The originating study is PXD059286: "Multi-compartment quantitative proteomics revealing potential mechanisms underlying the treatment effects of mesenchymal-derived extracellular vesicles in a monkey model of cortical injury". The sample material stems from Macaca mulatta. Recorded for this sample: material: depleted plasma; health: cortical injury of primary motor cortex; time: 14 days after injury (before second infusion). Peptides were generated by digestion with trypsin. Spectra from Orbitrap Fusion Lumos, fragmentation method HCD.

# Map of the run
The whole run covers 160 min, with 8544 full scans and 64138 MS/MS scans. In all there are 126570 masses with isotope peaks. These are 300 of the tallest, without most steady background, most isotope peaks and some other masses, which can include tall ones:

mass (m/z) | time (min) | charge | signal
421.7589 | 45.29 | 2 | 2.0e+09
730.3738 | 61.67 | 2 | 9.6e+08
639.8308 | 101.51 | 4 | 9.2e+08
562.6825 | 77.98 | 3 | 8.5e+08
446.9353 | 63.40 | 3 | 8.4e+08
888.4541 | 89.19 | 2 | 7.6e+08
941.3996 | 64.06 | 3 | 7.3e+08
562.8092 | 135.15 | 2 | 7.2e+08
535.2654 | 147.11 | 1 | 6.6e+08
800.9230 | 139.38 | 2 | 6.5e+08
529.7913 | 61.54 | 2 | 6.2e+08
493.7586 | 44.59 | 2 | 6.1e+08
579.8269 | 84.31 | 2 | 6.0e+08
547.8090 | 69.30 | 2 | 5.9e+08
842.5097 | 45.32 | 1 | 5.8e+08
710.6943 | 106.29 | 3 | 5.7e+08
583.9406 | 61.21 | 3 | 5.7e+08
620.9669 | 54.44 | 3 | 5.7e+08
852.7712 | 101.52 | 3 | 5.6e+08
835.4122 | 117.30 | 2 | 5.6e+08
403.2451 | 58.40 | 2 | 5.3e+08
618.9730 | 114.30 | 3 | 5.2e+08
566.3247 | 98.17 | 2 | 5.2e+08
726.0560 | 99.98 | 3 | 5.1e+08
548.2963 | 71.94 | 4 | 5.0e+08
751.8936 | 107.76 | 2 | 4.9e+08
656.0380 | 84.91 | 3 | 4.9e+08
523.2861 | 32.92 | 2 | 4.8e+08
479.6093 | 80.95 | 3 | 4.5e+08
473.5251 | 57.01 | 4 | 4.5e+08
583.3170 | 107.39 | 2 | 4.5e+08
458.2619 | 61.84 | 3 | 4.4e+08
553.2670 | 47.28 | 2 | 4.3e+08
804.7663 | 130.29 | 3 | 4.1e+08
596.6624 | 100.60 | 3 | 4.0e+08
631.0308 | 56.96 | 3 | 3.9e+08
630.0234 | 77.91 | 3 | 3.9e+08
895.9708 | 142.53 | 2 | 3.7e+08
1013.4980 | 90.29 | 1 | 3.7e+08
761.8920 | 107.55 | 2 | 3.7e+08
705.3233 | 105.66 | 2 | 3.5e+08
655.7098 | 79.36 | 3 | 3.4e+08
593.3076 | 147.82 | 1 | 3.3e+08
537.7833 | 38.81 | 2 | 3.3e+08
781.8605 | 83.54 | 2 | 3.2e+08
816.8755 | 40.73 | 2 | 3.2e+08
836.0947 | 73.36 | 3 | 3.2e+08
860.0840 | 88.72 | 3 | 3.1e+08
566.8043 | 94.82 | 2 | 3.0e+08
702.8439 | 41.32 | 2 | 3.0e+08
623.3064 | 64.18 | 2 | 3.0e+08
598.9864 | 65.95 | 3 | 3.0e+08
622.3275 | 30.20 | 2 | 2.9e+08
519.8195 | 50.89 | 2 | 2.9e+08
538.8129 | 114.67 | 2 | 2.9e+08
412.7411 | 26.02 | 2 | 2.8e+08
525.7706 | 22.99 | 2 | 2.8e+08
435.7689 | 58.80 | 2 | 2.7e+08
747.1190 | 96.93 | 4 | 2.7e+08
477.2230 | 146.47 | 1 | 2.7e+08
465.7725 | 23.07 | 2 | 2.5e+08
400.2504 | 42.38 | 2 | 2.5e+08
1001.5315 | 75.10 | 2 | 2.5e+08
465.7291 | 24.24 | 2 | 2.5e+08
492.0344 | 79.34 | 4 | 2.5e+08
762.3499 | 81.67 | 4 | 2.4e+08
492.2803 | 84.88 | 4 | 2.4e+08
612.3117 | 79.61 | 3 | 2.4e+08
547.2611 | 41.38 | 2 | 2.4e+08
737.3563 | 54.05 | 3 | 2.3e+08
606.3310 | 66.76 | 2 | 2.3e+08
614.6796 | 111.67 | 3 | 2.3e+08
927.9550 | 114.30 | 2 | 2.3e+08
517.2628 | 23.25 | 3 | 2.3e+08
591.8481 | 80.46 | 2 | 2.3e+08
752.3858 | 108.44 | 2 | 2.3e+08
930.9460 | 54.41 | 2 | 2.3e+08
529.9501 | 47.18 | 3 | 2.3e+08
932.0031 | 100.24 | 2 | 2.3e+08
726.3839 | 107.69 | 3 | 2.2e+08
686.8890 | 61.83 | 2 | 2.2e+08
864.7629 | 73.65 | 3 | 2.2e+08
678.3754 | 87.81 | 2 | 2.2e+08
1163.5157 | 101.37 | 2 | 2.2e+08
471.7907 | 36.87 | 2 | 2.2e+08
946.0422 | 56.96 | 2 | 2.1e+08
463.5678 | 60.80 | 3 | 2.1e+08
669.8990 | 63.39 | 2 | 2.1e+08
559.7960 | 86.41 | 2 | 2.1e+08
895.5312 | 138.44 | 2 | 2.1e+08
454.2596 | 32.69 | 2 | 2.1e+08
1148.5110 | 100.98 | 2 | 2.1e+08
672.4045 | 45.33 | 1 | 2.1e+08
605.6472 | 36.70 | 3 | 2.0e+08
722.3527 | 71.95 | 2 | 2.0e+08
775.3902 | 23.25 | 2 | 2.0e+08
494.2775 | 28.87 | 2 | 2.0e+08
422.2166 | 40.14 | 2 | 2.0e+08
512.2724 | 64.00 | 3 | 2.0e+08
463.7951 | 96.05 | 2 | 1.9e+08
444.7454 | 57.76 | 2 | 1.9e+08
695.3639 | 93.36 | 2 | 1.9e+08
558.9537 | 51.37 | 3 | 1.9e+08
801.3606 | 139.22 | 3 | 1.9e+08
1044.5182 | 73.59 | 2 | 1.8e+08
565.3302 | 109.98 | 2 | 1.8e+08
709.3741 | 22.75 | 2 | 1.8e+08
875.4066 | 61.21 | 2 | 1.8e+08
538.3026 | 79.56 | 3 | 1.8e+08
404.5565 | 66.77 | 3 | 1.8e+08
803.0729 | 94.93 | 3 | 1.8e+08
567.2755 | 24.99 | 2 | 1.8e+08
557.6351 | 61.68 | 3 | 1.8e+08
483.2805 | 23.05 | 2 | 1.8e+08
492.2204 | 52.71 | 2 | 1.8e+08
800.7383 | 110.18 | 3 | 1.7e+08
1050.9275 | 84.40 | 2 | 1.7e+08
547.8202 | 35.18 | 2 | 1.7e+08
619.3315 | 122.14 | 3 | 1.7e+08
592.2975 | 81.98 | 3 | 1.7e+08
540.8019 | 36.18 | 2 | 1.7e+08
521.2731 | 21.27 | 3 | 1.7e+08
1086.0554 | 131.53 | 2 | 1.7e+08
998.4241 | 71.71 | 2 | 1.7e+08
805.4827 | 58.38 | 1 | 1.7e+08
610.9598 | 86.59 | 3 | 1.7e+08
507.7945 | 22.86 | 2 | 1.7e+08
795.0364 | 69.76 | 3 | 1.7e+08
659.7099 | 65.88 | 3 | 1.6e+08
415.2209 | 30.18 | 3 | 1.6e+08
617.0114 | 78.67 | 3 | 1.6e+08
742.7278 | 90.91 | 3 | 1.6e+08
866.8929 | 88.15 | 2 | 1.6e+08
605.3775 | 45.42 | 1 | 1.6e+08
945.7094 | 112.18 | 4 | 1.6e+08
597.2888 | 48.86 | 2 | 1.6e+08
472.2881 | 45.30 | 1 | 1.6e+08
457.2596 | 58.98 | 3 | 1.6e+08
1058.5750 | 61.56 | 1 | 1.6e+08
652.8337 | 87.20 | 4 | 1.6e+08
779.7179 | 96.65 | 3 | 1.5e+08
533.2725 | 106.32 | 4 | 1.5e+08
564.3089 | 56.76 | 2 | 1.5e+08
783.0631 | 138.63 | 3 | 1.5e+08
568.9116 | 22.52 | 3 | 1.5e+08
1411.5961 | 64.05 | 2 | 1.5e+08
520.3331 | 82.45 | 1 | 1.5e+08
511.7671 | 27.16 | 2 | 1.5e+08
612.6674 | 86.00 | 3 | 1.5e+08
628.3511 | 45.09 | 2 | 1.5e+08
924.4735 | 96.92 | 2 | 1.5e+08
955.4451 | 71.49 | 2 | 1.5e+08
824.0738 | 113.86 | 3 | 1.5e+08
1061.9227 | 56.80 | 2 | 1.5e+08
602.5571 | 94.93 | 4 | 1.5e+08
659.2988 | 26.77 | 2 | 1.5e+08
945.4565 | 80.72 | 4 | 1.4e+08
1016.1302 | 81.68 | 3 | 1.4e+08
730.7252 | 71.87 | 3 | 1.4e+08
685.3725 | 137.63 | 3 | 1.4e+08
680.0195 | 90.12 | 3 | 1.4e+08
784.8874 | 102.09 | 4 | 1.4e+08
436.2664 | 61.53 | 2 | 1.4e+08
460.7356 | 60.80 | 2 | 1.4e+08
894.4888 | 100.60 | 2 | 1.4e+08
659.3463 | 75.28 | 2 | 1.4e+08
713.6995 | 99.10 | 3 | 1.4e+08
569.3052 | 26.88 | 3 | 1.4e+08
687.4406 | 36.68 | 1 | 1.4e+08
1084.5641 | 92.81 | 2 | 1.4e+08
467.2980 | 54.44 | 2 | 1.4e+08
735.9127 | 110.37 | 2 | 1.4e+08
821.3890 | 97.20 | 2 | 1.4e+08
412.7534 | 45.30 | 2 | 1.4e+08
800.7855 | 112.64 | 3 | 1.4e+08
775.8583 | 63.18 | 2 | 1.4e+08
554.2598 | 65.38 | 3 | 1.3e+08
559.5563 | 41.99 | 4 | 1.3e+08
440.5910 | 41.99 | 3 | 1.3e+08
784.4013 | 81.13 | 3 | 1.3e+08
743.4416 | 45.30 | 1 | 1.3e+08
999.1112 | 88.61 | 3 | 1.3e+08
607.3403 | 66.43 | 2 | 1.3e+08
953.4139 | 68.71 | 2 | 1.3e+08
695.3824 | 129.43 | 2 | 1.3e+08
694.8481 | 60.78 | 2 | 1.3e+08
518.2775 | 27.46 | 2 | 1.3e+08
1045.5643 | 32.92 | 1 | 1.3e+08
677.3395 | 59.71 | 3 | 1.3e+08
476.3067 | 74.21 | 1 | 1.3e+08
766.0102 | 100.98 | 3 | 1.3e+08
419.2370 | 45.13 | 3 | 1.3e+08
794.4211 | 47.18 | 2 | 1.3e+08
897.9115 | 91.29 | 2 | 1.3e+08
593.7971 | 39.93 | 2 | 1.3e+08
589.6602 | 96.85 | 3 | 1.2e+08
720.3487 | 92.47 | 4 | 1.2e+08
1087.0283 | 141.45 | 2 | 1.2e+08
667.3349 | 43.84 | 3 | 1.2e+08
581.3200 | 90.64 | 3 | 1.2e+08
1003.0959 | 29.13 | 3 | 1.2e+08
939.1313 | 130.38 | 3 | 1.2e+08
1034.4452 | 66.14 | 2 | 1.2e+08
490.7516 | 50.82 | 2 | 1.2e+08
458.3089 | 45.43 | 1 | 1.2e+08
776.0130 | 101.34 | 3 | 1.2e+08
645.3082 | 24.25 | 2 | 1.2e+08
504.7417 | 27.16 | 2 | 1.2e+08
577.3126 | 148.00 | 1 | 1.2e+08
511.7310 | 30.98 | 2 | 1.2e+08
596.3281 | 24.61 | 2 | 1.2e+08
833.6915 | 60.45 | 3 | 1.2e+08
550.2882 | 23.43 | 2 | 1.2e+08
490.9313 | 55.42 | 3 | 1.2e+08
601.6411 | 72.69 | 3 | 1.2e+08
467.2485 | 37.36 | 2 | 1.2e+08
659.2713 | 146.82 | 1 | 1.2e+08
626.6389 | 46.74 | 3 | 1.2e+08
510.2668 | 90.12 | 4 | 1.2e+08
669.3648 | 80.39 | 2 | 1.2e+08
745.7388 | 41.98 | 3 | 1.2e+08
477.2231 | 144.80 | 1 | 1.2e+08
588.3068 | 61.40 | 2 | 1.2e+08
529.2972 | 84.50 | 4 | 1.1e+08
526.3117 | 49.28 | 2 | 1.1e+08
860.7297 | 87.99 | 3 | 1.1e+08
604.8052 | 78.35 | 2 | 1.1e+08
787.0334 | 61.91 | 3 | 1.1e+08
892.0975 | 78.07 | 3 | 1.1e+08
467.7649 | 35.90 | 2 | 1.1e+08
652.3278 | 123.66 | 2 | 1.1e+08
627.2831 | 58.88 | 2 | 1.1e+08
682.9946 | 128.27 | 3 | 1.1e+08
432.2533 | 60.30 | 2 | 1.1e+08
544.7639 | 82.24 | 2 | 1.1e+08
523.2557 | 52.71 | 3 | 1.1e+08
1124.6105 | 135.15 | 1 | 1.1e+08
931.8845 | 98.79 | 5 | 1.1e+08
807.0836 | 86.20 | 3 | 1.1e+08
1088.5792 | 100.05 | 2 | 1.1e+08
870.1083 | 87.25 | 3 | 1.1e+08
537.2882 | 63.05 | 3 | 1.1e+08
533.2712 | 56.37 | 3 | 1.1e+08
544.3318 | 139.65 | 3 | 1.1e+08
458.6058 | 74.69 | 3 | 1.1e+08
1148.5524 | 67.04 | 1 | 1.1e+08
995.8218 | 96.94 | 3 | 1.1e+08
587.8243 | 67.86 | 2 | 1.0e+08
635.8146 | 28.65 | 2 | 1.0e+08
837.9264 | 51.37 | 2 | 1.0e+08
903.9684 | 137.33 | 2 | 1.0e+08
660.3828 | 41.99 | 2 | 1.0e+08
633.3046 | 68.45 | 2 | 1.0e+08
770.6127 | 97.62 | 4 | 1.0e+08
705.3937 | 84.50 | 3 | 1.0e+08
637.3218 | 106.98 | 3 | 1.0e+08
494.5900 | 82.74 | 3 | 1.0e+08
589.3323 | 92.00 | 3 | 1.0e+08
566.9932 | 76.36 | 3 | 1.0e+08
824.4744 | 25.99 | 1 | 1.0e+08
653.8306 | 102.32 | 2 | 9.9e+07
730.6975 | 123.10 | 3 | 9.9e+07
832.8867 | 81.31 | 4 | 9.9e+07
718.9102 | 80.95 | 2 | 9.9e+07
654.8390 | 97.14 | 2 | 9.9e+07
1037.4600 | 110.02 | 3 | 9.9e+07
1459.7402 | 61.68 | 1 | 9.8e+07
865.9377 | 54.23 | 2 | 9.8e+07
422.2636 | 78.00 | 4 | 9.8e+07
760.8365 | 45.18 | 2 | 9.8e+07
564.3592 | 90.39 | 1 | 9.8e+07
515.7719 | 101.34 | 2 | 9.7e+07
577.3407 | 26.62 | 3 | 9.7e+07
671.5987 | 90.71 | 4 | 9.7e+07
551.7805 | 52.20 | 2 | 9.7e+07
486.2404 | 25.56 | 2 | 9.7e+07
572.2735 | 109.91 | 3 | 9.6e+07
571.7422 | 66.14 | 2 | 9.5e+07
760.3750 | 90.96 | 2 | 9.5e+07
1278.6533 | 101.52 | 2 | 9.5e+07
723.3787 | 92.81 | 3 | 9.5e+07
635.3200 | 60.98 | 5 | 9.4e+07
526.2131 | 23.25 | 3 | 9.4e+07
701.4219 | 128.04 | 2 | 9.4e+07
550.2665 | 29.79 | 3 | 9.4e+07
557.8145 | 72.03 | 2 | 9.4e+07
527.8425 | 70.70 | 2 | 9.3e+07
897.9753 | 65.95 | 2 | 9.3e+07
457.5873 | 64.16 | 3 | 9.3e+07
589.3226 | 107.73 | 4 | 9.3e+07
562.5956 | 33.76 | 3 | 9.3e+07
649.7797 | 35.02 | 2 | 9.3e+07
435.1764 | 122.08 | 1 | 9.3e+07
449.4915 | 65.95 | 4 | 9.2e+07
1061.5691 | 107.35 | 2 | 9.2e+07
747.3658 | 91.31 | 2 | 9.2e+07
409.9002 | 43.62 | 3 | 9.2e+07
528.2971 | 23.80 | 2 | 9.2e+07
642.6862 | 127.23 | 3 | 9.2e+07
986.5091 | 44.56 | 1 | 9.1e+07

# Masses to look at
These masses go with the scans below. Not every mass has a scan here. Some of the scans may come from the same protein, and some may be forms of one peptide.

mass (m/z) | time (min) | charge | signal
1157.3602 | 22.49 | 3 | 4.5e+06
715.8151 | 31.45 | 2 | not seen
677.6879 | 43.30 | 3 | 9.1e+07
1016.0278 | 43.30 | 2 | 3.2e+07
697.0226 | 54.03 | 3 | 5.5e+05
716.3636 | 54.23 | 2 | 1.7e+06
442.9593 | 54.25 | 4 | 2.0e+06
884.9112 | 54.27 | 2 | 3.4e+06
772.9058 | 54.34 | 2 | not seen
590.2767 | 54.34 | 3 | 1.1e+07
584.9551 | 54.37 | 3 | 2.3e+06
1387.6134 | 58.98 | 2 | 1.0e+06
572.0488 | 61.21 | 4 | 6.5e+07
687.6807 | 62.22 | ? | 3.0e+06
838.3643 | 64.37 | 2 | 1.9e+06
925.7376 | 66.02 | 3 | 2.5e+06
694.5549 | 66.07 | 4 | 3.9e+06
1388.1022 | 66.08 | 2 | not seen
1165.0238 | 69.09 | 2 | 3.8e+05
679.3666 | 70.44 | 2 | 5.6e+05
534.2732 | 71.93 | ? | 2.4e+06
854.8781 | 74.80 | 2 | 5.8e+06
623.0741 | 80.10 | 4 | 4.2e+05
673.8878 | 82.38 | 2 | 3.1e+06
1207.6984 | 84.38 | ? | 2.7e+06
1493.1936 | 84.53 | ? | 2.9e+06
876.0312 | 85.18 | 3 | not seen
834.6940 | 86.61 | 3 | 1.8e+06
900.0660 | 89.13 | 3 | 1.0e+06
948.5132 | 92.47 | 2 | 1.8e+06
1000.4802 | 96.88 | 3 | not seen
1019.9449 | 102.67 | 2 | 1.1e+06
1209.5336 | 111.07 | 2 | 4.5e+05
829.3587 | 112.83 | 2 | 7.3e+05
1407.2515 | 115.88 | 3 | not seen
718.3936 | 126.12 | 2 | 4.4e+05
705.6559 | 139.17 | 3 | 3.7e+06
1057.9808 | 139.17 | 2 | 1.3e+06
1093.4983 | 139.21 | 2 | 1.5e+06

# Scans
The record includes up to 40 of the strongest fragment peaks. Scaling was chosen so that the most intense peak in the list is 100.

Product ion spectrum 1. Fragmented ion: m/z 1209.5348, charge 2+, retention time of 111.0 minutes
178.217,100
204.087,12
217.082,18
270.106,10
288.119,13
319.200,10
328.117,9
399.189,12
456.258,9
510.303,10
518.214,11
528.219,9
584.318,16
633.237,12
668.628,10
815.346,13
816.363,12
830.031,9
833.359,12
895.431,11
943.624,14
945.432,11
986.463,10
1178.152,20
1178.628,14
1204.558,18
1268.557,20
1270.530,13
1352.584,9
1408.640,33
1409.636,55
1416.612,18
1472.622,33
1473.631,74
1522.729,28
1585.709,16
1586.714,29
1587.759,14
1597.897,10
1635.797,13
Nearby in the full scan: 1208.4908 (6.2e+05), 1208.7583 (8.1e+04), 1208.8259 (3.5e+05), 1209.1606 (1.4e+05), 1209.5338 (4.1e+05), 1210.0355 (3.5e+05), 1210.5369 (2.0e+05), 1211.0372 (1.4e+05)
Best candidate: SEAEDTSLLGFM(ox)QDYMQHATK
Certainty: tentative, 50%
Other contenders: SEAEDTSLLGFMQDYM(ox)QHATK [tentative, 40%]
Localization is not certain.
Source protein: Apolipoprotein C-III (EGK_06927, G7NC97)
Annotated peaks for the first candidate: 217.08 = b2, 270.11 = b3-H2O, 288.12 = b3, 319.20 = y3, 456.26 = y4, 584.32 = y5, 633.24 = b6, 815.35 = b8-H2O, 833.36 = b8, 1268.56 = y10, 1408.64 = y12-CH4SO, 1409.64 = y12-CH4SO M+1, 1472.62 = y12, 1585.71 = y13, 1586.71 = y13 M+1

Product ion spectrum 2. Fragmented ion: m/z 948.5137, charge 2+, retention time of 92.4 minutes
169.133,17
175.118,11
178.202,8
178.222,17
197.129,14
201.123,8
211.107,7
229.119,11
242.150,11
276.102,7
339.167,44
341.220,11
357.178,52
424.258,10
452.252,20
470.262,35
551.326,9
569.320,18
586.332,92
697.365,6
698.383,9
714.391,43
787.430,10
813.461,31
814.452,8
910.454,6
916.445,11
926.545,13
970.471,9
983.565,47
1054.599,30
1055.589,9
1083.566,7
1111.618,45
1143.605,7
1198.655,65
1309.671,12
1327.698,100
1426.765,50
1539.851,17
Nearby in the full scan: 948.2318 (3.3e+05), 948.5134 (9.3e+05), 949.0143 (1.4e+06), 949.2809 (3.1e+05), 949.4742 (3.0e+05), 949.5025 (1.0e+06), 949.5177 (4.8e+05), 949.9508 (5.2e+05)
Best candidate: none found

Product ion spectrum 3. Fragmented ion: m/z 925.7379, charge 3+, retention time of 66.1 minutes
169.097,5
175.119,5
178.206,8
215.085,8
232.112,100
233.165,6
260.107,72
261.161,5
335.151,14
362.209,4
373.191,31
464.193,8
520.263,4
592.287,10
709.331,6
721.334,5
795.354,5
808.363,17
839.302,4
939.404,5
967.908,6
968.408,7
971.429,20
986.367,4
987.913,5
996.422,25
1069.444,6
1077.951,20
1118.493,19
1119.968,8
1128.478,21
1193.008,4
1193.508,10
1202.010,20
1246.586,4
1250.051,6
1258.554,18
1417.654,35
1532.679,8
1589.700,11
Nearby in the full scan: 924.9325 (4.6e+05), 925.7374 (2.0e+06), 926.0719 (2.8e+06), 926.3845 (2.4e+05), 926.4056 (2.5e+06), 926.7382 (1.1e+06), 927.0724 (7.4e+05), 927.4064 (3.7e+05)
Best candidate: C(cam)VLFTYGGC(cam)QGN(deam)GNKFYSEKEC(cam)R
Certainty: firm, 99%
Source protein: Protein AMBP (EGK_07399, G7NG46)
Annotated peaks: 175.12 = y1, 232.11 = a2, 233.17 = int LF-CO, 260.11 = b2, 261.16 = int LF, 335.15 = y2, 362.21 = int LFT, 373.19 = b3, 464.19 = y3, 520.26 = b4, 592.29 = y4, 709.33 = y11++, 721.33 = y5, 795.35 = y13++, 808.36 = y6, 939.40 = y15++, 967.91 = y16++, 968.41 = y16++ M+1, 971.43 = y7, 987.91 = y17-NH3++, 996.42 = y17++, 1069.44 = y18-NH3++, 1077.95 = y18++, 1118.49 = y8, 1119.97 = y19-NH3++, 1128.48 = y19++, 1193.01 = y20-H2O++, 1193.51 = y20-NH3++, 1202.01 = y20++, 1246.59 = y9, 1250.05 = y21-NH3++, 1258.55 = y21++, 1417.65 = y11, 1532.68 = y12, 1589.70 = y13

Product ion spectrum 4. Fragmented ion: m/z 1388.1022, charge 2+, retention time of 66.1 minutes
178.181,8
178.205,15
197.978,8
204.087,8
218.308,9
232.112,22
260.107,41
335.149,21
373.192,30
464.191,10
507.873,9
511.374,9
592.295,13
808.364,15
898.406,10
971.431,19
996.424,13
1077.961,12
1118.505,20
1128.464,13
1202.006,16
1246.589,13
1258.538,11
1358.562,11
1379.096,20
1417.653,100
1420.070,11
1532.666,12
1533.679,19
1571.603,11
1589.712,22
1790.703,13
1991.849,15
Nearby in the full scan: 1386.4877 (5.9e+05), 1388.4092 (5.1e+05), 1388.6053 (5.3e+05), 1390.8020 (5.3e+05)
Same neutral mass as scan 3, at another charge and at about the same time. Shared peaks include scan 3's y11, y12, y13, y17++, y18++, y19++, y20++ and y21++.
Best candidate: C(cam)VLFTYGGC(cam)QGN(deam)GNKFYSEKEC(cam)R
Certainty: firm, 98%
Source protein: Protein AMBP (EGK_07399, G7NG46)
Annotated peaks: 232.11 = a2, 260.11 = b2, 335.15 = y2, 373.19 = b3, 464.19 = y3, 592.30 = y4, 808.36 = y6, 898.41 = b8, 971.43 = y7, 996.42 = y17++, 1077.96 = y18++, 1118.51 = y8, 1128.46 = y19++, 1202.01 = y20++, 1246.59 = y9, 1258.54 = y21++, 1358.56 = b12, 1379.10 = precursor-H2O++, 1417.65 = y11, 1532.67 = y12, 1533.68 = y12 M+1, 1589.71 = y13, 1991.85 = y17

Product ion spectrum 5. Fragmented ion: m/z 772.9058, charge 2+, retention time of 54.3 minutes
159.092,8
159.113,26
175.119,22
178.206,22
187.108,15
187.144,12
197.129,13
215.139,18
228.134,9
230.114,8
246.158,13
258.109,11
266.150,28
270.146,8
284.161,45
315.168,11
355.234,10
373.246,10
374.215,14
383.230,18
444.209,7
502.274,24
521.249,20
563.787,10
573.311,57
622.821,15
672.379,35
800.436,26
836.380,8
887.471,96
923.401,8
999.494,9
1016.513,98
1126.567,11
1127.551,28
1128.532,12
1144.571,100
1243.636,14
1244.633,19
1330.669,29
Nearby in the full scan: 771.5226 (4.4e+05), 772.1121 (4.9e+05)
Best candidate: LTSVQESQVAQQAR
Certainty: firm, 99%
Source protein: Apolipoprotein C-III (EGK_06927, G7NC97)
Annotated peaks: 159.11 = int SV-CO, 175.12 = y1, 187.11 = int SV, 187.14 = a2, 197.13 = b2-H2O, 215.14 = b2, 228.13 = int VQ, 230.11 = int QE-CO, 246.16 = y2, 258.11 = int QE, 284.16 = b3-H2O, 315.17 = int SVQ, 374.22 = y3, 383.23 = b4-H2O, 444.21 = int SVQE, 502.27 = y4, 563.79 = y10-H2O++, 573.31 = y5, 672.38 = y6, 800.44 = y7, 887.47 = y8, 999.49 = y9-NH3, 1016.51 = y9, 1126.57 = y10-H2O, 1127.55 = y10-NH3, 1144.57 = y10, 1243.64 = y11, 1244.63 = y11 M+1, 1330.67 = y12

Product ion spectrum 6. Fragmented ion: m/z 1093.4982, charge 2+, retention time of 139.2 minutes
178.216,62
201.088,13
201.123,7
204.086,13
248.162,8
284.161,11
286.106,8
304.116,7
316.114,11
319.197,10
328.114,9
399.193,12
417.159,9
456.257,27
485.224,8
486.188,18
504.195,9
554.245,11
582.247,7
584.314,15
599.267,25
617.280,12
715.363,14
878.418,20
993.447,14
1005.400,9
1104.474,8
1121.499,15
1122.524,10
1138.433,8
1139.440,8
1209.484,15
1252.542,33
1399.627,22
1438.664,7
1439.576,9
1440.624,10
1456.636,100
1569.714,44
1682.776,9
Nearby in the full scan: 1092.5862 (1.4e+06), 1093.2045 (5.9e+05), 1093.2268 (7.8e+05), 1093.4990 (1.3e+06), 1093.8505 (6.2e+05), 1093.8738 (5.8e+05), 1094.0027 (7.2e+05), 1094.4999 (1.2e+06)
Best candidate: AEDTSLLGFMQDYMQHATK
Certainty: firm, 99%
Source protein: Apolipoprotein C-III (EGK_06927, G7NC97)
Annotated peaks: 201.09 = b2, 201.12 = int SL, 248.16 = y2, 286.11 = int DTS-H2O, 304.12 = int DTS, 316.11 = b3, 319.20 = y3, 417.16 = b4, 456.26 = y4, 486.19 = b5-H2O, 504.20 = b5, 584.31 = y5, 599.27 = b6-H2O, 617.28 = b6, 715.36 = y6, 878.42 = y7, 993.45 = y8, 1104.47 = y9-NH3, 1121.50 = y9, 1252.54 = y10, 1399.63 = y11, 1456.64 = y12, 1569.71 = y13, 1682.78 = y14

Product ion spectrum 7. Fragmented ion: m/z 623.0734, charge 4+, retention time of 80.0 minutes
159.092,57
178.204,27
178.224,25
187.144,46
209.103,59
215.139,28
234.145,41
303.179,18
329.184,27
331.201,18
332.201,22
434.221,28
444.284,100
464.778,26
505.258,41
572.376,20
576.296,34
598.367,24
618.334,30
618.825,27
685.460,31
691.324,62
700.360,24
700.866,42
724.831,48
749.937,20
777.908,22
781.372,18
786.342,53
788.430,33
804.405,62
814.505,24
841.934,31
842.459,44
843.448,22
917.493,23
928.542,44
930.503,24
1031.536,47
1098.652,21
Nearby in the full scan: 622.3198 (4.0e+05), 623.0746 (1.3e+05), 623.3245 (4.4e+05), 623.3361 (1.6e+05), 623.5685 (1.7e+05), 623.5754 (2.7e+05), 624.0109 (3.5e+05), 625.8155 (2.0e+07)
Best candidate: HAWNNYKGYAWGLNELKPISK
Certainty: firm, 99%
Source protein: alpha-1,2-Mannosidase (MAN1A1, F6YY29)
Annotated peaks: 159.09 = W immonium, 209.10 = b2, 234.15 = y2, 444.28 = y4, 464.78 = y8++, 572.38 = y5, 618.83 = precursor-NH3++++, 685.46 = y6, 724.83 = b12++, 781.37 = b13++, 786.34 = b6, 788.43 = y14++, 814.51 = y7, 928.54 = y8, 1098.65 = y10

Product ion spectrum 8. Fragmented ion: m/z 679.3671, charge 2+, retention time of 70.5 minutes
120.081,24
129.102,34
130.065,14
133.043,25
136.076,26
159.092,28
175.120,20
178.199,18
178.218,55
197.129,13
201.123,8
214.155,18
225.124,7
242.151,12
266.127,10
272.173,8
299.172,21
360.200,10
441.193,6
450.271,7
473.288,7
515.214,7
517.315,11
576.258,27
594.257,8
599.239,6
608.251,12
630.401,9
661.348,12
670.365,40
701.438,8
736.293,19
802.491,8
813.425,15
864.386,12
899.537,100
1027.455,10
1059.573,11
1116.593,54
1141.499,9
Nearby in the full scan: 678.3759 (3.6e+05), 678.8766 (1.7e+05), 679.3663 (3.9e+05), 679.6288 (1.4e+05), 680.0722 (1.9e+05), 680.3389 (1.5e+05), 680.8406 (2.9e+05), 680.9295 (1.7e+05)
Best candidate: QLGC(cam)PTAITAIGR
Certainty: firm, 99%
Source protein: Scavenger receptor cysteine-rich type 1 protein M130 (CD163, F7DAU3)
Annotated peaks: 133.04 = C(cam) immonium, 175.12 = y1, 214.16 = a2, 225.12 = b2-NH3, 242.15 = b2, 299.17 = b3, 441.19 = b4-H2O, 450.27 = y9++, 517.32 = y5, 630.40 = y6, 670.37 = precursor-H2O++, 701.44 = y7, 802.49 = y8, 899.54 = y9, 1059.57 = y10, 1116.59 = y11

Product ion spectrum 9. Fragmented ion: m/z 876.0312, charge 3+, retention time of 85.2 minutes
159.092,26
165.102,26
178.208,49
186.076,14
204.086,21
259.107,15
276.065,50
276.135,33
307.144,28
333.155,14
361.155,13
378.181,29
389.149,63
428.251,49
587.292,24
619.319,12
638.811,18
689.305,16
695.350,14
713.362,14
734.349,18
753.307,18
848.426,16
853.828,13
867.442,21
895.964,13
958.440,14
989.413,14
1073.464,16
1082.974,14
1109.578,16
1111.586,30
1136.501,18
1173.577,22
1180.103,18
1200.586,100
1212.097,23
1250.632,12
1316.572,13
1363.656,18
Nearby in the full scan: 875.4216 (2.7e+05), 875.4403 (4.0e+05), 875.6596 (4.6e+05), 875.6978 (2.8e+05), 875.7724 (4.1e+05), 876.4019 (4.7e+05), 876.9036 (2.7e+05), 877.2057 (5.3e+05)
Best candidate: FQGEWGTIC(cam)DDGWDSHDAAVAC(cam)K via the M+1 peak
Certainty: firm, 99%
Source protein: Scavenger receptor cysteine-rich type 1 protein M130 (CD163, F7DAU3)
Annotated peaks: 159.09 = W immonium, 259.11 = b2-NH3, 276.14 = b2, 307.14 = y2, 333.16 = b3, 361.16 = y3-NH3, 378.18 = y3, 389.15 = int IC(cam)D, 619.32 = y6, 734.35 = y7, 853.83 = y15++, 958.44 = y9, 989.41 = y18++, 1073.46 = y10, 1316.57 = y12

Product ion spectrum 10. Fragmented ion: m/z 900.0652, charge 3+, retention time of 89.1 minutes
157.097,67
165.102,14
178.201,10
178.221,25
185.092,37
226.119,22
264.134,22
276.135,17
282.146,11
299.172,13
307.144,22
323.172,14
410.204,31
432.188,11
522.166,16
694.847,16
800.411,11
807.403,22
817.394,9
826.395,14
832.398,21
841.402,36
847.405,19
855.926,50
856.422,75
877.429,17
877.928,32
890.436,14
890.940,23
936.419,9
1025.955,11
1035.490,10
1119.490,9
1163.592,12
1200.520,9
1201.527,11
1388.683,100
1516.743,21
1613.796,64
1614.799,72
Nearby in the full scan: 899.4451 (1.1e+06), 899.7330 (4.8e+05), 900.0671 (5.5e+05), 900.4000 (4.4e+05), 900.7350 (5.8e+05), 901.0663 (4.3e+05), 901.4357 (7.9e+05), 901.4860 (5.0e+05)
Best candidate: FQGQWGTVC(cam)DDNFNIDHASVVC(cam)K via the M+1 peak
Certainty: tentative, 55%
Other contenders: none of these [tentative, 45%]
Source protein: Scavenger receptor cysteine-rich type 1 protein M130 (CD163, F7DAU3), if the peptide is right
Annotated peaks: 276.14 = b2, 307.14 = y2, 323.17 = y6-H2O++, 800.41 = y7, 1025.96 = y18++

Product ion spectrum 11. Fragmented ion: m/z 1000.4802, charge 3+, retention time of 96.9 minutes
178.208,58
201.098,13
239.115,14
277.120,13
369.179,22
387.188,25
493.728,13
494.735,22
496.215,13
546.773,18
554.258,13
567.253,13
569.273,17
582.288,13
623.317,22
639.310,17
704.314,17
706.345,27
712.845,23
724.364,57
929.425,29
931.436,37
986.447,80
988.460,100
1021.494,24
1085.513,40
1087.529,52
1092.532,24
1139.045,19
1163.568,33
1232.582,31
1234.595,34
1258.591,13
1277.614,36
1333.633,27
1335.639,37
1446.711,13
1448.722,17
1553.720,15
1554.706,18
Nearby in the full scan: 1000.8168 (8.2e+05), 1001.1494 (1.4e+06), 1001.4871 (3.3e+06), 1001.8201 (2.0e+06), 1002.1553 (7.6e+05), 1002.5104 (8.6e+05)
Best candidate: unknown

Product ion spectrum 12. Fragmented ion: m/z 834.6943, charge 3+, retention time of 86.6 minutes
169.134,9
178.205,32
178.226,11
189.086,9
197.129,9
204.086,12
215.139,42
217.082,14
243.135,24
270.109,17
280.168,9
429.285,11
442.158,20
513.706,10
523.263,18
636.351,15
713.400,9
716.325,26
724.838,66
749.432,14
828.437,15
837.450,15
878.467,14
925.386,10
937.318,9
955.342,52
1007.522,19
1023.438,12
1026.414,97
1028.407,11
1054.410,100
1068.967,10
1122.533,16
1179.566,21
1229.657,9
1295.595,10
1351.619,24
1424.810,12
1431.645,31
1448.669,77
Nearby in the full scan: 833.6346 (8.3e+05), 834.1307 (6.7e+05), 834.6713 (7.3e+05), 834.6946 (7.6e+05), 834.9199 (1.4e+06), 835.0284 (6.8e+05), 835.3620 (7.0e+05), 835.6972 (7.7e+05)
Best candidate: EC(cam)REYC(cam)GVPGDGDEELLRFSN
Certainty: firm, 99%
Source protein: Protein AMBP (EGK_07399, G7NG46)
Annotated peaks: 169.13 = int VP-CO, 197.13 = int VP, 215.14 = int EL-CO, 243.14 = int EL, 270.11 = int PGD, 442.16 = int PGDGD, 523.26 = y4, 636.35 = y5, 716.33 = y13-NH3++, 724.84 = y13++, 749.43 = y6, 878.47 = y7, 955.34 = b7, 1007.52 = y8, 1026.41 = a8, 1054.41 = b8, 1179.57 = y10, 1351.62 = y12, 1431.65 = y13-NH3, 1448.67 = y13

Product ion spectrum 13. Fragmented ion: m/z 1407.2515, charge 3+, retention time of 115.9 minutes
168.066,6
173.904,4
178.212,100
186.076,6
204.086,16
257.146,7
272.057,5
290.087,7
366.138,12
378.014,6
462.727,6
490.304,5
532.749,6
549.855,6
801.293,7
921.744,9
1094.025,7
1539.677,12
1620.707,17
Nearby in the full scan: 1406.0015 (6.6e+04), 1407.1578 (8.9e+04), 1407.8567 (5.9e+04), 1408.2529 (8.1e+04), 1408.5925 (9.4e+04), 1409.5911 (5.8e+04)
Best candidate: unknown

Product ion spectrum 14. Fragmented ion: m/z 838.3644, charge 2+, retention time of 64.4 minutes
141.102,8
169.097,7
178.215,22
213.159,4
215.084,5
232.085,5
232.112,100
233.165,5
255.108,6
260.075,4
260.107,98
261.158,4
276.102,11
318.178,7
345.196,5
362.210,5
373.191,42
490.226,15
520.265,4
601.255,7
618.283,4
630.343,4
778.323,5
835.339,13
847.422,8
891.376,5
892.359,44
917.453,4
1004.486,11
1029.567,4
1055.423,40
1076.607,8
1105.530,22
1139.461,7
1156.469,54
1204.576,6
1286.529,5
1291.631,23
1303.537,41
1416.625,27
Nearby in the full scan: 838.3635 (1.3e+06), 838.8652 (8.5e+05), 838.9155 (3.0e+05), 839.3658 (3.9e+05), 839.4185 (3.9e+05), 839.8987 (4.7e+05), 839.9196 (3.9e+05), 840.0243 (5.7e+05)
Relative to scan 4, the neutral mass is about 1099.48 Da lighter. Recurring here: scan 4's b2 and b3. Moved by the same mass: that scan's y11 to 318.18 (y3 here), y13 to 490.23 (y5 here), y17 to 892.36 (y9 here).
Best candidate: C(cam)VLFTYGGC(cam)QGN(deam)GNK
Certainty: good, 95%
Source protein: Protein AMBP (EGK_07399, G7NG46)
Annotated peaks: 213.16 = int VL, 232.11 = a2, 260.11 = b2, 261.16 = y2, 318.18 = y3, 345.20 = a3, 362.21 = int LFT, 373.19 = b3, 490.23 = y5, 520.27 = b4, 601.26 = y6-NH3, 618.28 = y6, 778.32 = y7, 835.34 = y8, 892.36 = y9, 1055.42 = y10, 1156.47 = y11, 1303.54 = y12, 1416.63 = y13

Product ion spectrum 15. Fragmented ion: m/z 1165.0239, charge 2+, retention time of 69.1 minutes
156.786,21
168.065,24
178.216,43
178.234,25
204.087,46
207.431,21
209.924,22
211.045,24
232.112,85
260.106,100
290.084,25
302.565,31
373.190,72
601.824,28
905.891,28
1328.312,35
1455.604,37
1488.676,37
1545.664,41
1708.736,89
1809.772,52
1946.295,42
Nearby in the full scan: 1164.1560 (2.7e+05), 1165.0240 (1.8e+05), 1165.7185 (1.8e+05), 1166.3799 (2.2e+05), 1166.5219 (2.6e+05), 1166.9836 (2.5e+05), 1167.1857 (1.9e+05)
Against scan 4, this peptide measures about 446.16 Da lighter. Recurring here: scan 4's b2 and b3. Moved by the same mass: that scan's y17 to 1545.66 (y14 here).
Best candidate: C(cam)VLFTYGGC(cam)QGNGNKFYSEK
Certainty: good, 90%
Source protein: Protein AMBP (EGK_07399, G7NG46)
Annotated peaks: 232.11 = a2, 260.11 = b2, 373.19 = b3, 1488.68 = y13, 1545.66 = y14, 1708.74 = y15, 1809.77 = y16

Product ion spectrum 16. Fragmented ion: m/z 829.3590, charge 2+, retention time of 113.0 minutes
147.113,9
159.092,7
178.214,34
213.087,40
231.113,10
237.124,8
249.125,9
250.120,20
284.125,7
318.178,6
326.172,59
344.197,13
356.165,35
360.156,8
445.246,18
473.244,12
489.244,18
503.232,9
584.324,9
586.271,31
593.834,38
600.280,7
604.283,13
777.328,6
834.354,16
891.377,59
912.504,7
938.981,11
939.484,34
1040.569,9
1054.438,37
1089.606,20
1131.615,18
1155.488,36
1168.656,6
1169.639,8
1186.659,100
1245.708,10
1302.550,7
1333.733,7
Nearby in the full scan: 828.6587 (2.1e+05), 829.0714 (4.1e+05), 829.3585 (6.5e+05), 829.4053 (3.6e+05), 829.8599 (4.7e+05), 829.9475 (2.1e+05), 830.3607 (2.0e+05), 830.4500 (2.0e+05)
Best candidate: C(pyrocam)VLFTYGGC(cam)QGNGNK
Certainty: fair, 70%
Other contenders: none of these [speculative, 30%]
Source protein: Protein AMBP (EGK_07399, G7NG46), if the peptide is right
Annotated peaks: 147.11 = y1, 318.18 = y3, 356.17 = b3, 489.24 = y5, 503.23 = b4, 586.27 = b5-H2O, 600.28 = y6-NH3, 604.28 = b5, 777.33 = y7, 834.35 = y8, 891.38 = y9, 1054.44 = y10, 1155.49 = y11, 1302.55 = y12

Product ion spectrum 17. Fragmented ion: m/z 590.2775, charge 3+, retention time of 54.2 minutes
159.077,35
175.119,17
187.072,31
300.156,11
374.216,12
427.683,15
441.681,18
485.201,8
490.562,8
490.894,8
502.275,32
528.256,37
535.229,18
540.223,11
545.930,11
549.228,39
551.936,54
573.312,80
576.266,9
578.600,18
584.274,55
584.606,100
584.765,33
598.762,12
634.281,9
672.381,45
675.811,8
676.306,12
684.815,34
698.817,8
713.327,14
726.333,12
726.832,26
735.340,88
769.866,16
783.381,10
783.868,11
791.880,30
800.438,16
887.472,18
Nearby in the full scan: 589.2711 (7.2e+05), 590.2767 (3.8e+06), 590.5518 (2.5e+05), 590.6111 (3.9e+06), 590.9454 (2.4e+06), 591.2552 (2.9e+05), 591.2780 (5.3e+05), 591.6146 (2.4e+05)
Against scan 5, the neutral mass is about 224.01 Da heavier. Recurring here: that scan's y1, y3, y4, y5, y6, y7 and y8.
Best candidate: DALTSVQESQVAQQAR and a calcium ion in place of two protons (+37.947 Da), position not fixed by the fragments
Certainty: good, 90%
Source protein: Apolipoprotein C-III (EGK_06927, G7NC97)
Annotated peaks: 159.08 = a2, 175.12 = y1, 187.07 = b2, 300.16 = b3, 374.22 = y3, 490.56 = y13+++, 490.89 = y13+++ M+1, 502.28 = y4, 528.26 = y14+++, 551.94 = y15+++, 573.31 = y5, 584.27 = precursor-H2O+++, 584.61 = precursor-NH3+++, 672.38 = y6, 675.81 = y12-H2O++, 676.31 = y12-NH3++, 684.82 = y12++, 726.33 = y13-H2O++, 726.83 = y13-NH3++, 735.34 = y13++, 791.88 = y14++, 800.44 = y7, 887.47 = y8

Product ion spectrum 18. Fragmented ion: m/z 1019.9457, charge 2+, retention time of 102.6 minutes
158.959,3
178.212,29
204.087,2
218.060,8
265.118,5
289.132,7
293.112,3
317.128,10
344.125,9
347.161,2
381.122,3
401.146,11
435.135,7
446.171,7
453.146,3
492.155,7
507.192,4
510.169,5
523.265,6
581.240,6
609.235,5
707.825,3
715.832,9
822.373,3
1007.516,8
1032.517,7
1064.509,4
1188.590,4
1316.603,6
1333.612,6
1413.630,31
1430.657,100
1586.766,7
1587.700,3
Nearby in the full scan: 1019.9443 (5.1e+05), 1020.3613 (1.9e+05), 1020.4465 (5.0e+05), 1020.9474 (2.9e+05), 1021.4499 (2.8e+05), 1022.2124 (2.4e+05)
Best candidate: EYC(cam)GVPGD(-h2o)GDEELLRFSN
Certainty: speculative, 20%
Other contenders: EYC(cam)GVPGDGD(-h2o)EELLRFSN [speculative, 20%]; none of these [tentative, 60%]
Localization is not certain.
Source protein: Protein AMBP (EGK_07399, G7NG46), if the peptide is right
Annotated peaks for the first candidate: 218.06 = int C(cam)G, 265.12 = a2, 293.11 = b2, 317.13 = int C(cam)GV, 381.12 = int YC(cam)G, 435.14 = b3-H2O, 453.15 = b3, 492.16 = b4-H2O, 510.17 = b4, 523.27 = y4, 581.24 = a5, 609.24 = b5, 715.83 = y13++, 1007.52 = y8, 1333.61 = y12, 1413.63 = y13-NH3, 1430.66 = y13, 1586.77 = y15

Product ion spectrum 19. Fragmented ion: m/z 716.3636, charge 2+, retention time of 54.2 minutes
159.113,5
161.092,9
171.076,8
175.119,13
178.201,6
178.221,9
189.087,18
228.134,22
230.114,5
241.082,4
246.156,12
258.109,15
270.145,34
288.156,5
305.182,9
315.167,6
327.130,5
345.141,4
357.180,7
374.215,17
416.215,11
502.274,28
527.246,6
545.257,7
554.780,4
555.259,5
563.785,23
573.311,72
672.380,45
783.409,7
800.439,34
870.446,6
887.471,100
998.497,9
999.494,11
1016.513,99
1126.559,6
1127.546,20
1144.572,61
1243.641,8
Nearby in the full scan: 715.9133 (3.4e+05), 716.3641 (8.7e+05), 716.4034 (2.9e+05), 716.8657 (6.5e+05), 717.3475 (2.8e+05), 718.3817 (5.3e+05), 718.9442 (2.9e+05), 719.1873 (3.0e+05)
Compared with scan 5, this peptide measures about 113.08 Da lighter. Recurring here: that scan's y4, y5, y6, y7, y8, y9, y10 and y11.
Best candidate: TSVQESQVAQQAR
Certainty: firm, 99%
Source protein: Apolipoprotein C-III (EGK_06927, G7NC97)
Annotated peaks: 161.09 = a2, 171.08 = b2-H2O, 175.12 = y1, 189.09 = b2, 228.13 = int VQ, 230.11 = int QE-CO, 246.16 = y2, 258.11 = int QE, 270.15 = b3-H2O, 288.16 = b3, 315.17 = int SVQ, 327.13 = int QES-H2O, 345.14 = int QES, 357.18 = int VQE, 374.22 = y3, 416.22 = b4, 502.27 = y4, 527.25 = b5-H2O, 545.26 = b5, 563.79 = y10-H2O++, 573.31 = y5, 672.38 = y6, 783.41 = y7-NH3, 800.44 = y7, 870.45 = y8-NH3, 887.47 = y8, 998.50 = y9-H2O, 999.49 = y9-NH3, 1016.51 = y9, 1126.56 = y10-H2O, 1127.55 = y10-NH3, 1144.57 = y10, 1243.64 = y11

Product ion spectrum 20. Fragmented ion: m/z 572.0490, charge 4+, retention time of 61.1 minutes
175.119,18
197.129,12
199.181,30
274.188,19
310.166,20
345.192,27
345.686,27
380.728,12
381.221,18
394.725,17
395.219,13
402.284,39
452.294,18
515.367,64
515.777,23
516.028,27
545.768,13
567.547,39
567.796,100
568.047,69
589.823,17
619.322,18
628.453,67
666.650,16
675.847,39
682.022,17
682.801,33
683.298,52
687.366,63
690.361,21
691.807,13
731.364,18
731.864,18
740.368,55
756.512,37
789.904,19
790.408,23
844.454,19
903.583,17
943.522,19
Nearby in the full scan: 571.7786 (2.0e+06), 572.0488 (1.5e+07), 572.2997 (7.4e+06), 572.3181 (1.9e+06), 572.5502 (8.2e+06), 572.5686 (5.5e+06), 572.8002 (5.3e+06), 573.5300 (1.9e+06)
Best candidate: unknown

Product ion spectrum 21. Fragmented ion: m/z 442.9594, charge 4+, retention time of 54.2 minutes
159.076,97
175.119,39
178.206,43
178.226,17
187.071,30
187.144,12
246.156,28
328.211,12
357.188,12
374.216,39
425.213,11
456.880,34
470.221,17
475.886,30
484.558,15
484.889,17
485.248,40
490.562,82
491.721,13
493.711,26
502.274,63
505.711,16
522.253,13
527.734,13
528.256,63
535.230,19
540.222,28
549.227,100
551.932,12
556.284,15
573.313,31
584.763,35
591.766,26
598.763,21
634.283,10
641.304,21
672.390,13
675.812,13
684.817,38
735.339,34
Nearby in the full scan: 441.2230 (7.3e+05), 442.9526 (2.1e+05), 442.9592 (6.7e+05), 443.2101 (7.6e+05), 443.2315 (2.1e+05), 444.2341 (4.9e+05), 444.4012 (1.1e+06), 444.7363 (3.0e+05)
Same neutral mass as scan 17, at another charge and at about the same time. The peaks in common include scan 17's b2, y1, y3, y4, y5, y6, y12++ and y13++.
Best candidate: DALTSVQESQVAQQAR plus a calcium ion in place of two protons (+37.947 Da), site not determined
Certainty: good, 90%
Source protein: Apolipoprotein C-III (EGK_06927, G7NC97)
Annotated peaks: 159.08 = a2, 175.12 = y1, 187.07 = b2, 246.16 = y2, 357.19 = y3-NH3, 374.22 = y3, 470.22 = b5-H2O, 485.25 = y4-NH3, 502.27 = y4, 527.73 = y9++, 556.28 = y5-NH3, 573.31 = y5, 591.77 = y10++, 641.30 = y11++, 672.39 = y6, 675.81 = y12-H2O++, 684.82 = y12++, 735.34 = y13++

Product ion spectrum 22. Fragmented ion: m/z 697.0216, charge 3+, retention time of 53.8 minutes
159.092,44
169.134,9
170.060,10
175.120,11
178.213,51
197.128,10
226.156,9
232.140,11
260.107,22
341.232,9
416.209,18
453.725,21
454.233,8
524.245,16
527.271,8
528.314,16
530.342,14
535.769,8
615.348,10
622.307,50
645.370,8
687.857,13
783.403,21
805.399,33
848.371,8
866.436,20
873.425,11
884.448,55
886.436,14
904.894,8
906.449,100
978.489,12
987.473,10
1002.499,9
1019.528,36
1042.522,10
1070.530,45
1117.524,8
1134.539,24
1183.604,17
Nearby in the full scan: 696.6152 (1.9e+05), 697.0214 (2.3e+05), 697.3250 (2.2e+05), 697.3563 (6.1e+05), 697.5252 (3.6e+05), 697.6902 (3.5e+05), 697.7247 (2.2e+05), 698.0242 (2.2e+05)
Best candidate: LARPSEETWITC(cam)DNKIR
Certainty: firm, 99%
Source protein: Scavenger receptor cysteine-rich type 1 protein M130 (CD163, F7DAU3)
Annotated peaks: 159.09 = W immonium, 175.12 = y1, 341.23 = b3, 453.73 = y7++, 530.34 = y4, 535.77 = b9++, 645.37 = y5, 783.40 = b7, 805.40 = y6, 866.44 = b8-H2O, 884.45 = b8, 906.45 = y7, 1002.50 = y8-NH3, 1019.53 = y8, 1070.53 = b9, 1183.60 = b10

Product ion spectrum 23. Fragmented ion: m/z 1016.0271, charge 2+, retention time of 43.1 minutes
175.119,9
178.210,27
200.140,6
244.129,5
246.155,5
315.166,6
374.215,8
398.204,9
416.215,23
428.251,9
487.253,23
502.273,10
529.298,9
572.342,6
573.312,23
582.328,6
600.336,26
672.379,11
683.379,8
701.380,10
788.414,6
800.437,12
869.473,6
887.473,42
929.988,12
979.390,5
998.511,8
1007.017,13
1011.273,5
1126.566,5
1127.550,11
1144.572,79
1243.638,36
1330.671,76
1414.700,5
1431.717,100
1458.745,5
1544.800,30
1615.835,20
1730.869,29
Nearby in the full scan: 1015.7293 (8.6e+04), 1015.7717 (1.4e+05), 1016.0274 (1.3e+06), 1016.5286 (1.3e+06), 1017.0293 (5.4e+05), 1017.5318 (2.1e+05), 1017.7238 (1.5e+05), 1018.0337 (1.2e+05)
Against scan 5, this peptide measures about 486.24 Da heavier. Recurring here: that scan's y2, y3, y4, y5, y6, y7, y11 and y12. Shifted by that mass: scan 5's b2 to 701.38 (b7 here).
Best candidate: TAKDALTSVQESQVAQQAR
Certainty: firm, 99%
Source protein: Apolipoprotein C-III (EGK_06927, G7NC97)
Annotated peaks: 175.12 = y1, 200.14 = int AK, 244.13 = int KD, 246.16 = y2, 315.17 = int AKD, 374.22 = y3, 398.20 = b4-H2O, 416.22 = b4, 428.25 = int KDAL, 487.25 = b5, 502.27 = y4, 572.34 = a6, 573.31 = y5, 582.33 = b6-H2O, 600.34 = b6, 672.38 = y6, 683.38 = b7-H2O, 701.38 = b7, 788.41 = b8, 800.44 = y7, 869.47 = b9-H2O, 929.99 = y17++, 998.51 = b10-NH3, 1007.02 = precursor-H2O++, 1126.57 = b11-H2O, 1127.55 = b11-NH3, 1144.57 = b11, 1243.64 = y11, 1330.67 = y12, 1414.70 = y13-NH3, 1431.72 = y13, 1458.75 = b14, 1544.80 = y14, 1615.84 = y15, 1730.87 = y16

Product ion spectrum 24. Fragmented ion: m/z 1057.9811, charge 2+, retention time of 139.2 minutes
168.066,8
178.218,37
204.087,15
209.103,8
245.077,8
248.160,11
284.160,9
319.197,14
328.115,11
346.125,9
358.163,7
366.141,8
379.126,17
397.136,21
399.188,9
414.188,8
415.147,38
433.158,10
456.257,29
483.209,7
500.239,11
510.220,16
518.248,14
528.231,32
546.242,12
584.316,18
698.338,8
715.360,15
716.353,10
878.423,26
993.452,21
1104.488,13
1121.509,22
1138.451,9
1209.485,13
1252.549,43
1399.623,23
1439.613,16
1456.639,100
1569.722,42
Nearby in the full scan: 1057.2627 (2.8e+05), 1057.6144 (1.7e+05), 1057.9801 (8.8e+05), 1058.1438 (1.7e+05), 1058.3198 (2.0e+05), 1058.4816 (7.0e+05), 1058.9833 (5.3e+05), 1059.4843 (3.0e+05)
Relative to scan 6, the neutral mass is about 71.03 Da lighter. The peaks in common include scan 6's y6, y7, y8, y9, y10, y11, y12 and y13. Moved by the same mass: scan 6's b3 to 245.08 (b2 here), b4 to 346.13 (b3 here), b5 to 433.16 (b4 here), b6 to 546.24 (b5 here).
Best candidate: EDTSLLGFMQDYMQHATK
Certainty: firm, 99%
Source protein: Apolipoprotein C-III (EGK_06927, G7NC97)
Annotated peaks: 209.10 = int HA, 245.08 = b2, 248.16 = y2, 319.20 = y3, 328.12 = b3-H2O, 346.13 = b3, 415.15 = b4-H2O, 433.16 = b4, 456.26 = y4, 518.25 = a5, 528.23 = b5-H2O, 546.24 = b5, 584.32 = y5, 698.34 = b7-H2O, 715.36 = y6, 716.35 = b7, 878.42 = y7, 993.45 = y8, 1121.51 = y9, 1252.55 = y10, 1399.62 = y11, 1439.61 = y12-NH3, 1456.64 = y12, 1569.72 = y13

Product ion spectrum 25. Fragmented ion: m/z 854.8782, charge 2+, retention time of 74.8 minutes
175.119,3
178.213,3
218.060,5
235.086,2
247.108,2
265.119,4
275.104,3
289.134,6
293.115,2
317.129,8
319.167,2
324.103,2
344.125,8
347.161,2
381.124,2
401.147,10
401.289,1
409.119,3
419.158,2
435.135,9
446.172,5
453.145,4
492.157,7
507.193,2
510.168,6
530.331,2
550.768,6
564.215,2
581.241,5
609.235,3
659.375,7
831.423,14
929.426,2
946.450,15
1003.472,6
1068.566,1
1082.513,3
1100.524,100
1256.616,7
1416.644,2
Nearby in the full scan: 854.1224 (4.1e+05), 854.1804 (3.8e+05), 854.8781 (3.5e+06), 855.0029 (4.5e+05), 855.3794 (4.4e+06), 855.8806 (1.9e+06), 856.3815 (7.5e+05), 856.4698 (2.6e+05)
Best candidate: EYC(cam)GVPGDGDEELLR
Certainty: firm, 99%
Source protein: Protein AMBP (EGK_07399, G7NG46)
Annotated peaks: 175.12 = y1, 218.06 = int C(cam)G, 265.12 = a2, 275.10 = b2-H2O, 293.12 = b2, 317.13 = int C(cam)GV, 324.10 = int YC(cam), 381.12 = int YC(cam)G, 401.29 = y3, 435.14 = b3-H2O, 453.15 = b3, 492.16 = b4-H2O, 510.17 = b4, 530.33 = y4, 550.77 = y10++, 581.24 = a5, 609.24 = b5, 659.38 = y5, 831.42 = y7, 929.43 = y8-NH3, 946.45 = y8, 1003.47 = y9, 1082.51 = y10-H2O, 1100.52 = y10, 1256.62 = y12, 1416.64 = y13

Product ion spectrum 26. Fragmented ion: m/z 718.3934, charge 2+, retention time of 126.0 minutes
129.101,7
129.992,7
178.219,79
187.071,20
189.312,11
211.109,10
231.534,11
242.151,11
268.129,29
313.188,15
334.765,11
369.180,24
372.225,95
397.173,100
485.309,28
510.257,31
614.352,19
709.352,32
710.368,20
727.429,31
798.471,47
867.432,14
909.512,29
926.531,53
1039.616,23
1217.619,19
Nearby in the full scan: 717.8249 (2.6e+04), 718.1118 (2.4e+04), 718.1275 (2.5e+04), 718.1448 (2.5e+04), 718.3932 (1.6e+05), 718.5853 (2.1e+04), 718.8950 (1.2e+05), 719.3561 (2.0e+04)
Best candidate: no reliable match

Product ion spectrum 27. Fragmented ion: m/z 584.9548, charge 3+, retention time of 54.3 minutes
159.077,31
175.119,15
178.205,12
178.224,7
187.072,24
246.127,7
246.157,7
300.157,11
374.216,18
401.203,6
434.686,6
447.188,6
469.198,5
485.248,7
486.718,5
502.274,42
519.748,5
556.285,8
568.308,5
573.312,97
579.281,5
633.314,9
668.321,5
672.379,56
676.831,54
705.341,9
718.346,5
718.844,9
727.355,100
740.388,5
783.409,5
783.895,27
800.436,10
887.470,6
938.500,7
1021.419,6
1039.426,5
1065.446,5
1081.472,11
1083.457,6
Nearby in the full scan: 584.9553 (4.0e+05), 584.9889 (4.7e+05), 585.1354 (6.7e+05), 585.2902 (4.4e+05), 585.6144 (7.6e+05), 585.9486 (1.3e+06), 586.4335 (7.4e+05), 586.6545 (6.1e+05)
Compared with scan 21, the neutral mass is about 15.97 Da lighter. Recurring here: that scan's b2, y1, y2, y3, y4, y5 and y6. Shifted by that mass, divided by the ion's charge: scan 21's y9++ to 519.75, y11++ to 633.31, y12++ to 676.83, y13++ to 727.36.
Best candidate: DALTSVQESQVAQQAR, carrying a sodium ion in place of a proton (+21.982 Da) at an undetermined site
Certainty: good, 90%
Source protein: Apolipoprotein C-III (EGK_06927, G7NC97)
Annotated peaks: 159.08 = a2, 175.12 = y1, 187.07 = b2, 246.16 = y2, 300.16 = b3, 374.22 = y3, 401.20 = b4, 485.25 = y4-NH3, 502.27 = y4, 519.75 = y9++, 556.29 = y5-NH3, 573.31 = y5, 579.28 = precursor-NH3+++, 633.31 = y11++, 668.32 = y12-NH3++, 672.38 = y6, 676.83 = y12++, 718.35 = y13-H2O++, 718.84 = y13-NH3++, 727.36 = y13++, 783.41 = y7-NH3, 783.90 = y14++, 800.44 = y7, 887.47 = y8, 1081.47 = b10

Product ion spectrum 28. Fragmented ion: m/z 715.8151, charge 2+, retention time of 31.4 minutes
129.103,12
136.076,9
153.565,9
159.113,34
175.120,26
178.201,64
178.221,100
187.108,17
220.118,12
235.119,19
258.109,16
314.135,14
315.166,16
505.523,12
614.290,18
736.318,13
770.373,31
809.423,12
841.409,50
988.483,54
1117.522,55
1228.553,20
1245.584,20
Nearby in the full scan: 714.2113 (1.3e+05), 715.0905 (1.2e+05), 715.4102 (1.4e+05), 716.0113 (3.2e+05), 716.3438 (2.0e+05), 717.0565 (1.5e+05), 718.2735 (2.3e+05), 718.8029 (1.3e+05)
Best candidate: unidentified
A peptide near this m/z would explain some peaks: SVQEFANC(cam)HLAR, charge 2, m/z 716.34; its peaks: 175.12 = y1, 187.11 = b2, 315.17 = b3, 770.37 = y6, 841.41 = y7, 988.48 = y8, 1117.52 = y9, 1245.58 = y10

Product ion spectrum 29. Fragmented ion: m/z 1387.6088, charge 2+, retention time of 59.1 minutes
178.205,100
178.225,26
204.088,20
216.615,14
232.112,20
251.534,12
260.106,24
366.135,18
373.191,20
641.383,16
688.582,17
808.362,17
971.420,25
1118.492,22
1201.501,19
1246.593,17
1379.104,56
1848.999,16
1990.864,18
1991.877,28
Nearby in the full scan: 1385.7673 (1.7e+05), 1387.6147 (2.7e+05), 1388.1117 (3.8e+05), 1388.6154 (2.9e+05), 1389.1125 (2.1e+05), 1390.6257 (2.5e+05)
Against scan 4, the neutral mass is about 0.99 Da lighter. The peaks in common include that scan's b2, b3, y6, y7, y8 and y9. Moved by the same mass, divided by the ion's charge: that scan's y17 to 1990.86, y20++ to 1201.50.
Best candidate: C(cam)VLFTYGGC(cam)QGNGNKFYSEKEC(cam)R
Certainty: good, 90%
Source protein: Protein AMBP (EGK_07399, G7NG46)
Annotated peaks: 232.11 = a2, 260.11 = b2, 373.19 = b3, 808.36 = y6, 971.42 = y7, 1118.49 = y8, 1201.50 = y20++, 1246.59 = y9, 1379.10 = precursor-NH3++, 1990.86 = y17, 1991.88 = y17 M+1

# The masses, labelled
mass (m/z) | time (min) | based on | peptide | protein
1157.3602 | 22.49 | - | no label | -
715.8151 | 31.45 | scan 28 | no label | -
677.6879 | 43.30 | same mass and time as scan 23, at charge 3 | TAKDALTSVQESQVAQQAR | Apolipoprotein C-III (G7NC97)
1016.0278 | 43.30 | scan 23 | TAKDALTSVQESQVAQQAR | Apolipoprotein C-III (G7NC97)
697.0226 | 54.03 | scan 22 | LARPSEETWITC(cam)DNKIR | CD163
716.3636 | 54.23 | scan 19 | TSVQESQVAQQAR | Apolipoprotein C-III (G7NC97)
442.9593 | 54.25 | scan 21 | DALTSVQESQVAQQAR with a calcium ion in place of two protons (+37.947 Da) (unlocalised) | Apolipoprotein C-III (G7NC97)
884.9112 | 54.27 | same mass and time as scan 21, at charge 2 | DALTSVQESQVAQQAR and a calcium ion in place of two protons (+37.947 Da), position not fixed by the fragments | Apolipoprotein C-III (G7NC97)
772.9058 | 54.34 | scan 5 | LTSVQESQVAQQAR | Apolipoprotein C-III (G7NC97)
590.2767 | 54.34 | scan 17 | DALTSVQESQVAQQAR and a calcium ion in place of two protons (+37.947 Da), position not fixed by the fragments | Apolipoprotein C-III (G7NC97)
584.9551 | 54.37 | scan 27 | DALTSVQESQVAQQAR plus a sodium ion in place of a proton (+21.982 Da), site not determined | Apolipoprotein C-III (G7NC97)
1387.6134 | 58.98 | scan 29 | C(cam)VLFTYGGC(cam)QGNGNKFYSEKEC(cam)R | Protein AMBP (G7NG46)
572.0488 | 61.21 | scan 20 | no label | -
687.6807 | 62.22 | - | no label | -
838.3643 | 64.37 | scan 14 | C(cam)VLFTYGGC(cam)QGN(deam)GNK | Protein AMBP (G7NG46)
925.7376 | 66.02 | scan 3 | C(cam)VLFTYGGC(cam)QGN(deam)GNKFYSEKEC(cam)R | Protein AMBP (G7NG46)
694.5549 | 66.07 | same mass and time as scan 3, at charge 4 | C(cam)VLFTYGGC(cam)QGN(deam)GNKFYSEKEC(cam)R | Protein AMBP (G7NG46)
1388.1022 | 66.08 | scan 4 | C(cam)VLFTYGGC(cam)QGN(deam)GNKFYSEKEC(cam)R | Protein AMBP (G7NG46)
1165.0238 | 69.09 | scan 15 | C(cam)VLFTYGGC(cam)QGNGNKFYSEK | Protein AMBP (G7NG46)
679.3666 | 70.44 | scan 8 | QLGC(cam)PTAITAIGR | CD163
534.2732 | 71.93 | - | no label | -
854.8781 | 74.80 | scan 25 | EYC(cam)GVPGDGDEELLR | Protein AMBP (G7NG46)
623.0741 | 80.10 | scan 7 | HAWNNYKGYAWGLNELKPISK | MAN1A1
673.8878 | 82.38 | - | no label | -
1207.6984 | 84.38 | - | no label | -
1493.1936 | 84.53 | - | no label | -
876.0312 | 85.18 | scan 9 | FQGEWGTIC(cam)DDGWDSHDAAVAC(cam)K via the M+1 peak | CD163
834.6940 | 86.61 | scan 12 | EC(cam)REYC(cam)GVPGDGDEELLRFSN | Protein AMBP (G7NG46)
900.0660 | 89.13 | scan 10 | FQGQWGTVC(cam)DDNFNIDHASVVC(cam)K via the M+1 peak (uncertain) | CD163, if the peptide is right
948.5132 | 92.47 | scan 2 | no label | -
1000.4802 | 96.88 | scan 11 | no label | -
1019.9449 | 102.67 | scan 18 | EYC(cam)GVPGD(-h2o)GDEELLRFSN (only a guess) | Protein AMBP (G7NG46), if the peptide is right
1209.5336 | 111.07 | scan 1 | SEAEDTSLLGFM(ox)QDYMQHATK (site uncertain) | Apolipoprotein C-III (G7NC97)
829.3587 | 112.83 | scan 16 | C(pyrocam)VLFTYGGC(cam)QGNGNK (uncertain) | Protein AMBP (G7NG46), if the peptide is right
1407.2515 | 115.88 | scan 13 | no label | -
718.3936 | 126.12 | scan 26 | no label | -
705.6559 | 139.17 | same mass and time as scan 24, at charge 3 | EDTSLLGFMQDYMQHATK | Apolipoprotein C-III (G7NC97)
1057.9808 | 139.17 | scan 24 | EDTSLLGFMQDYMQHATK | Apolipoprotein C-III (G7NC97)
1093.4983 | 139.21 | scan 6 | AEDTSLLGFMQDYMQHATK | Apolipoprotein C-III (G7NC97)

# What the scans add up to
- Scans 1, 5, 6, 17, 19, 21, 23, 24 and 27: 7 peptides of Apolipoprotein C-III (EGK_06927, G7NC97). These scans cover residues 39-78 of its 117 residues.
- Scans 3, 4, 12, 14, 15, 25 and 29: 5 peptides of Protein AMBP (EGK_07399, G7NG46). These scans cover residues 312-352 of its 352 residues. Scans 16 and 18 may belong here too.
- Scans 8, 9 and 22: 3 peptides of Scavenger receptor cysteine-rich type 1 protein M130 (CD163, F7DAU3). These scans cover residues 283-318 and 914-930 of its 1155 residues. Scan 10 may belong here too.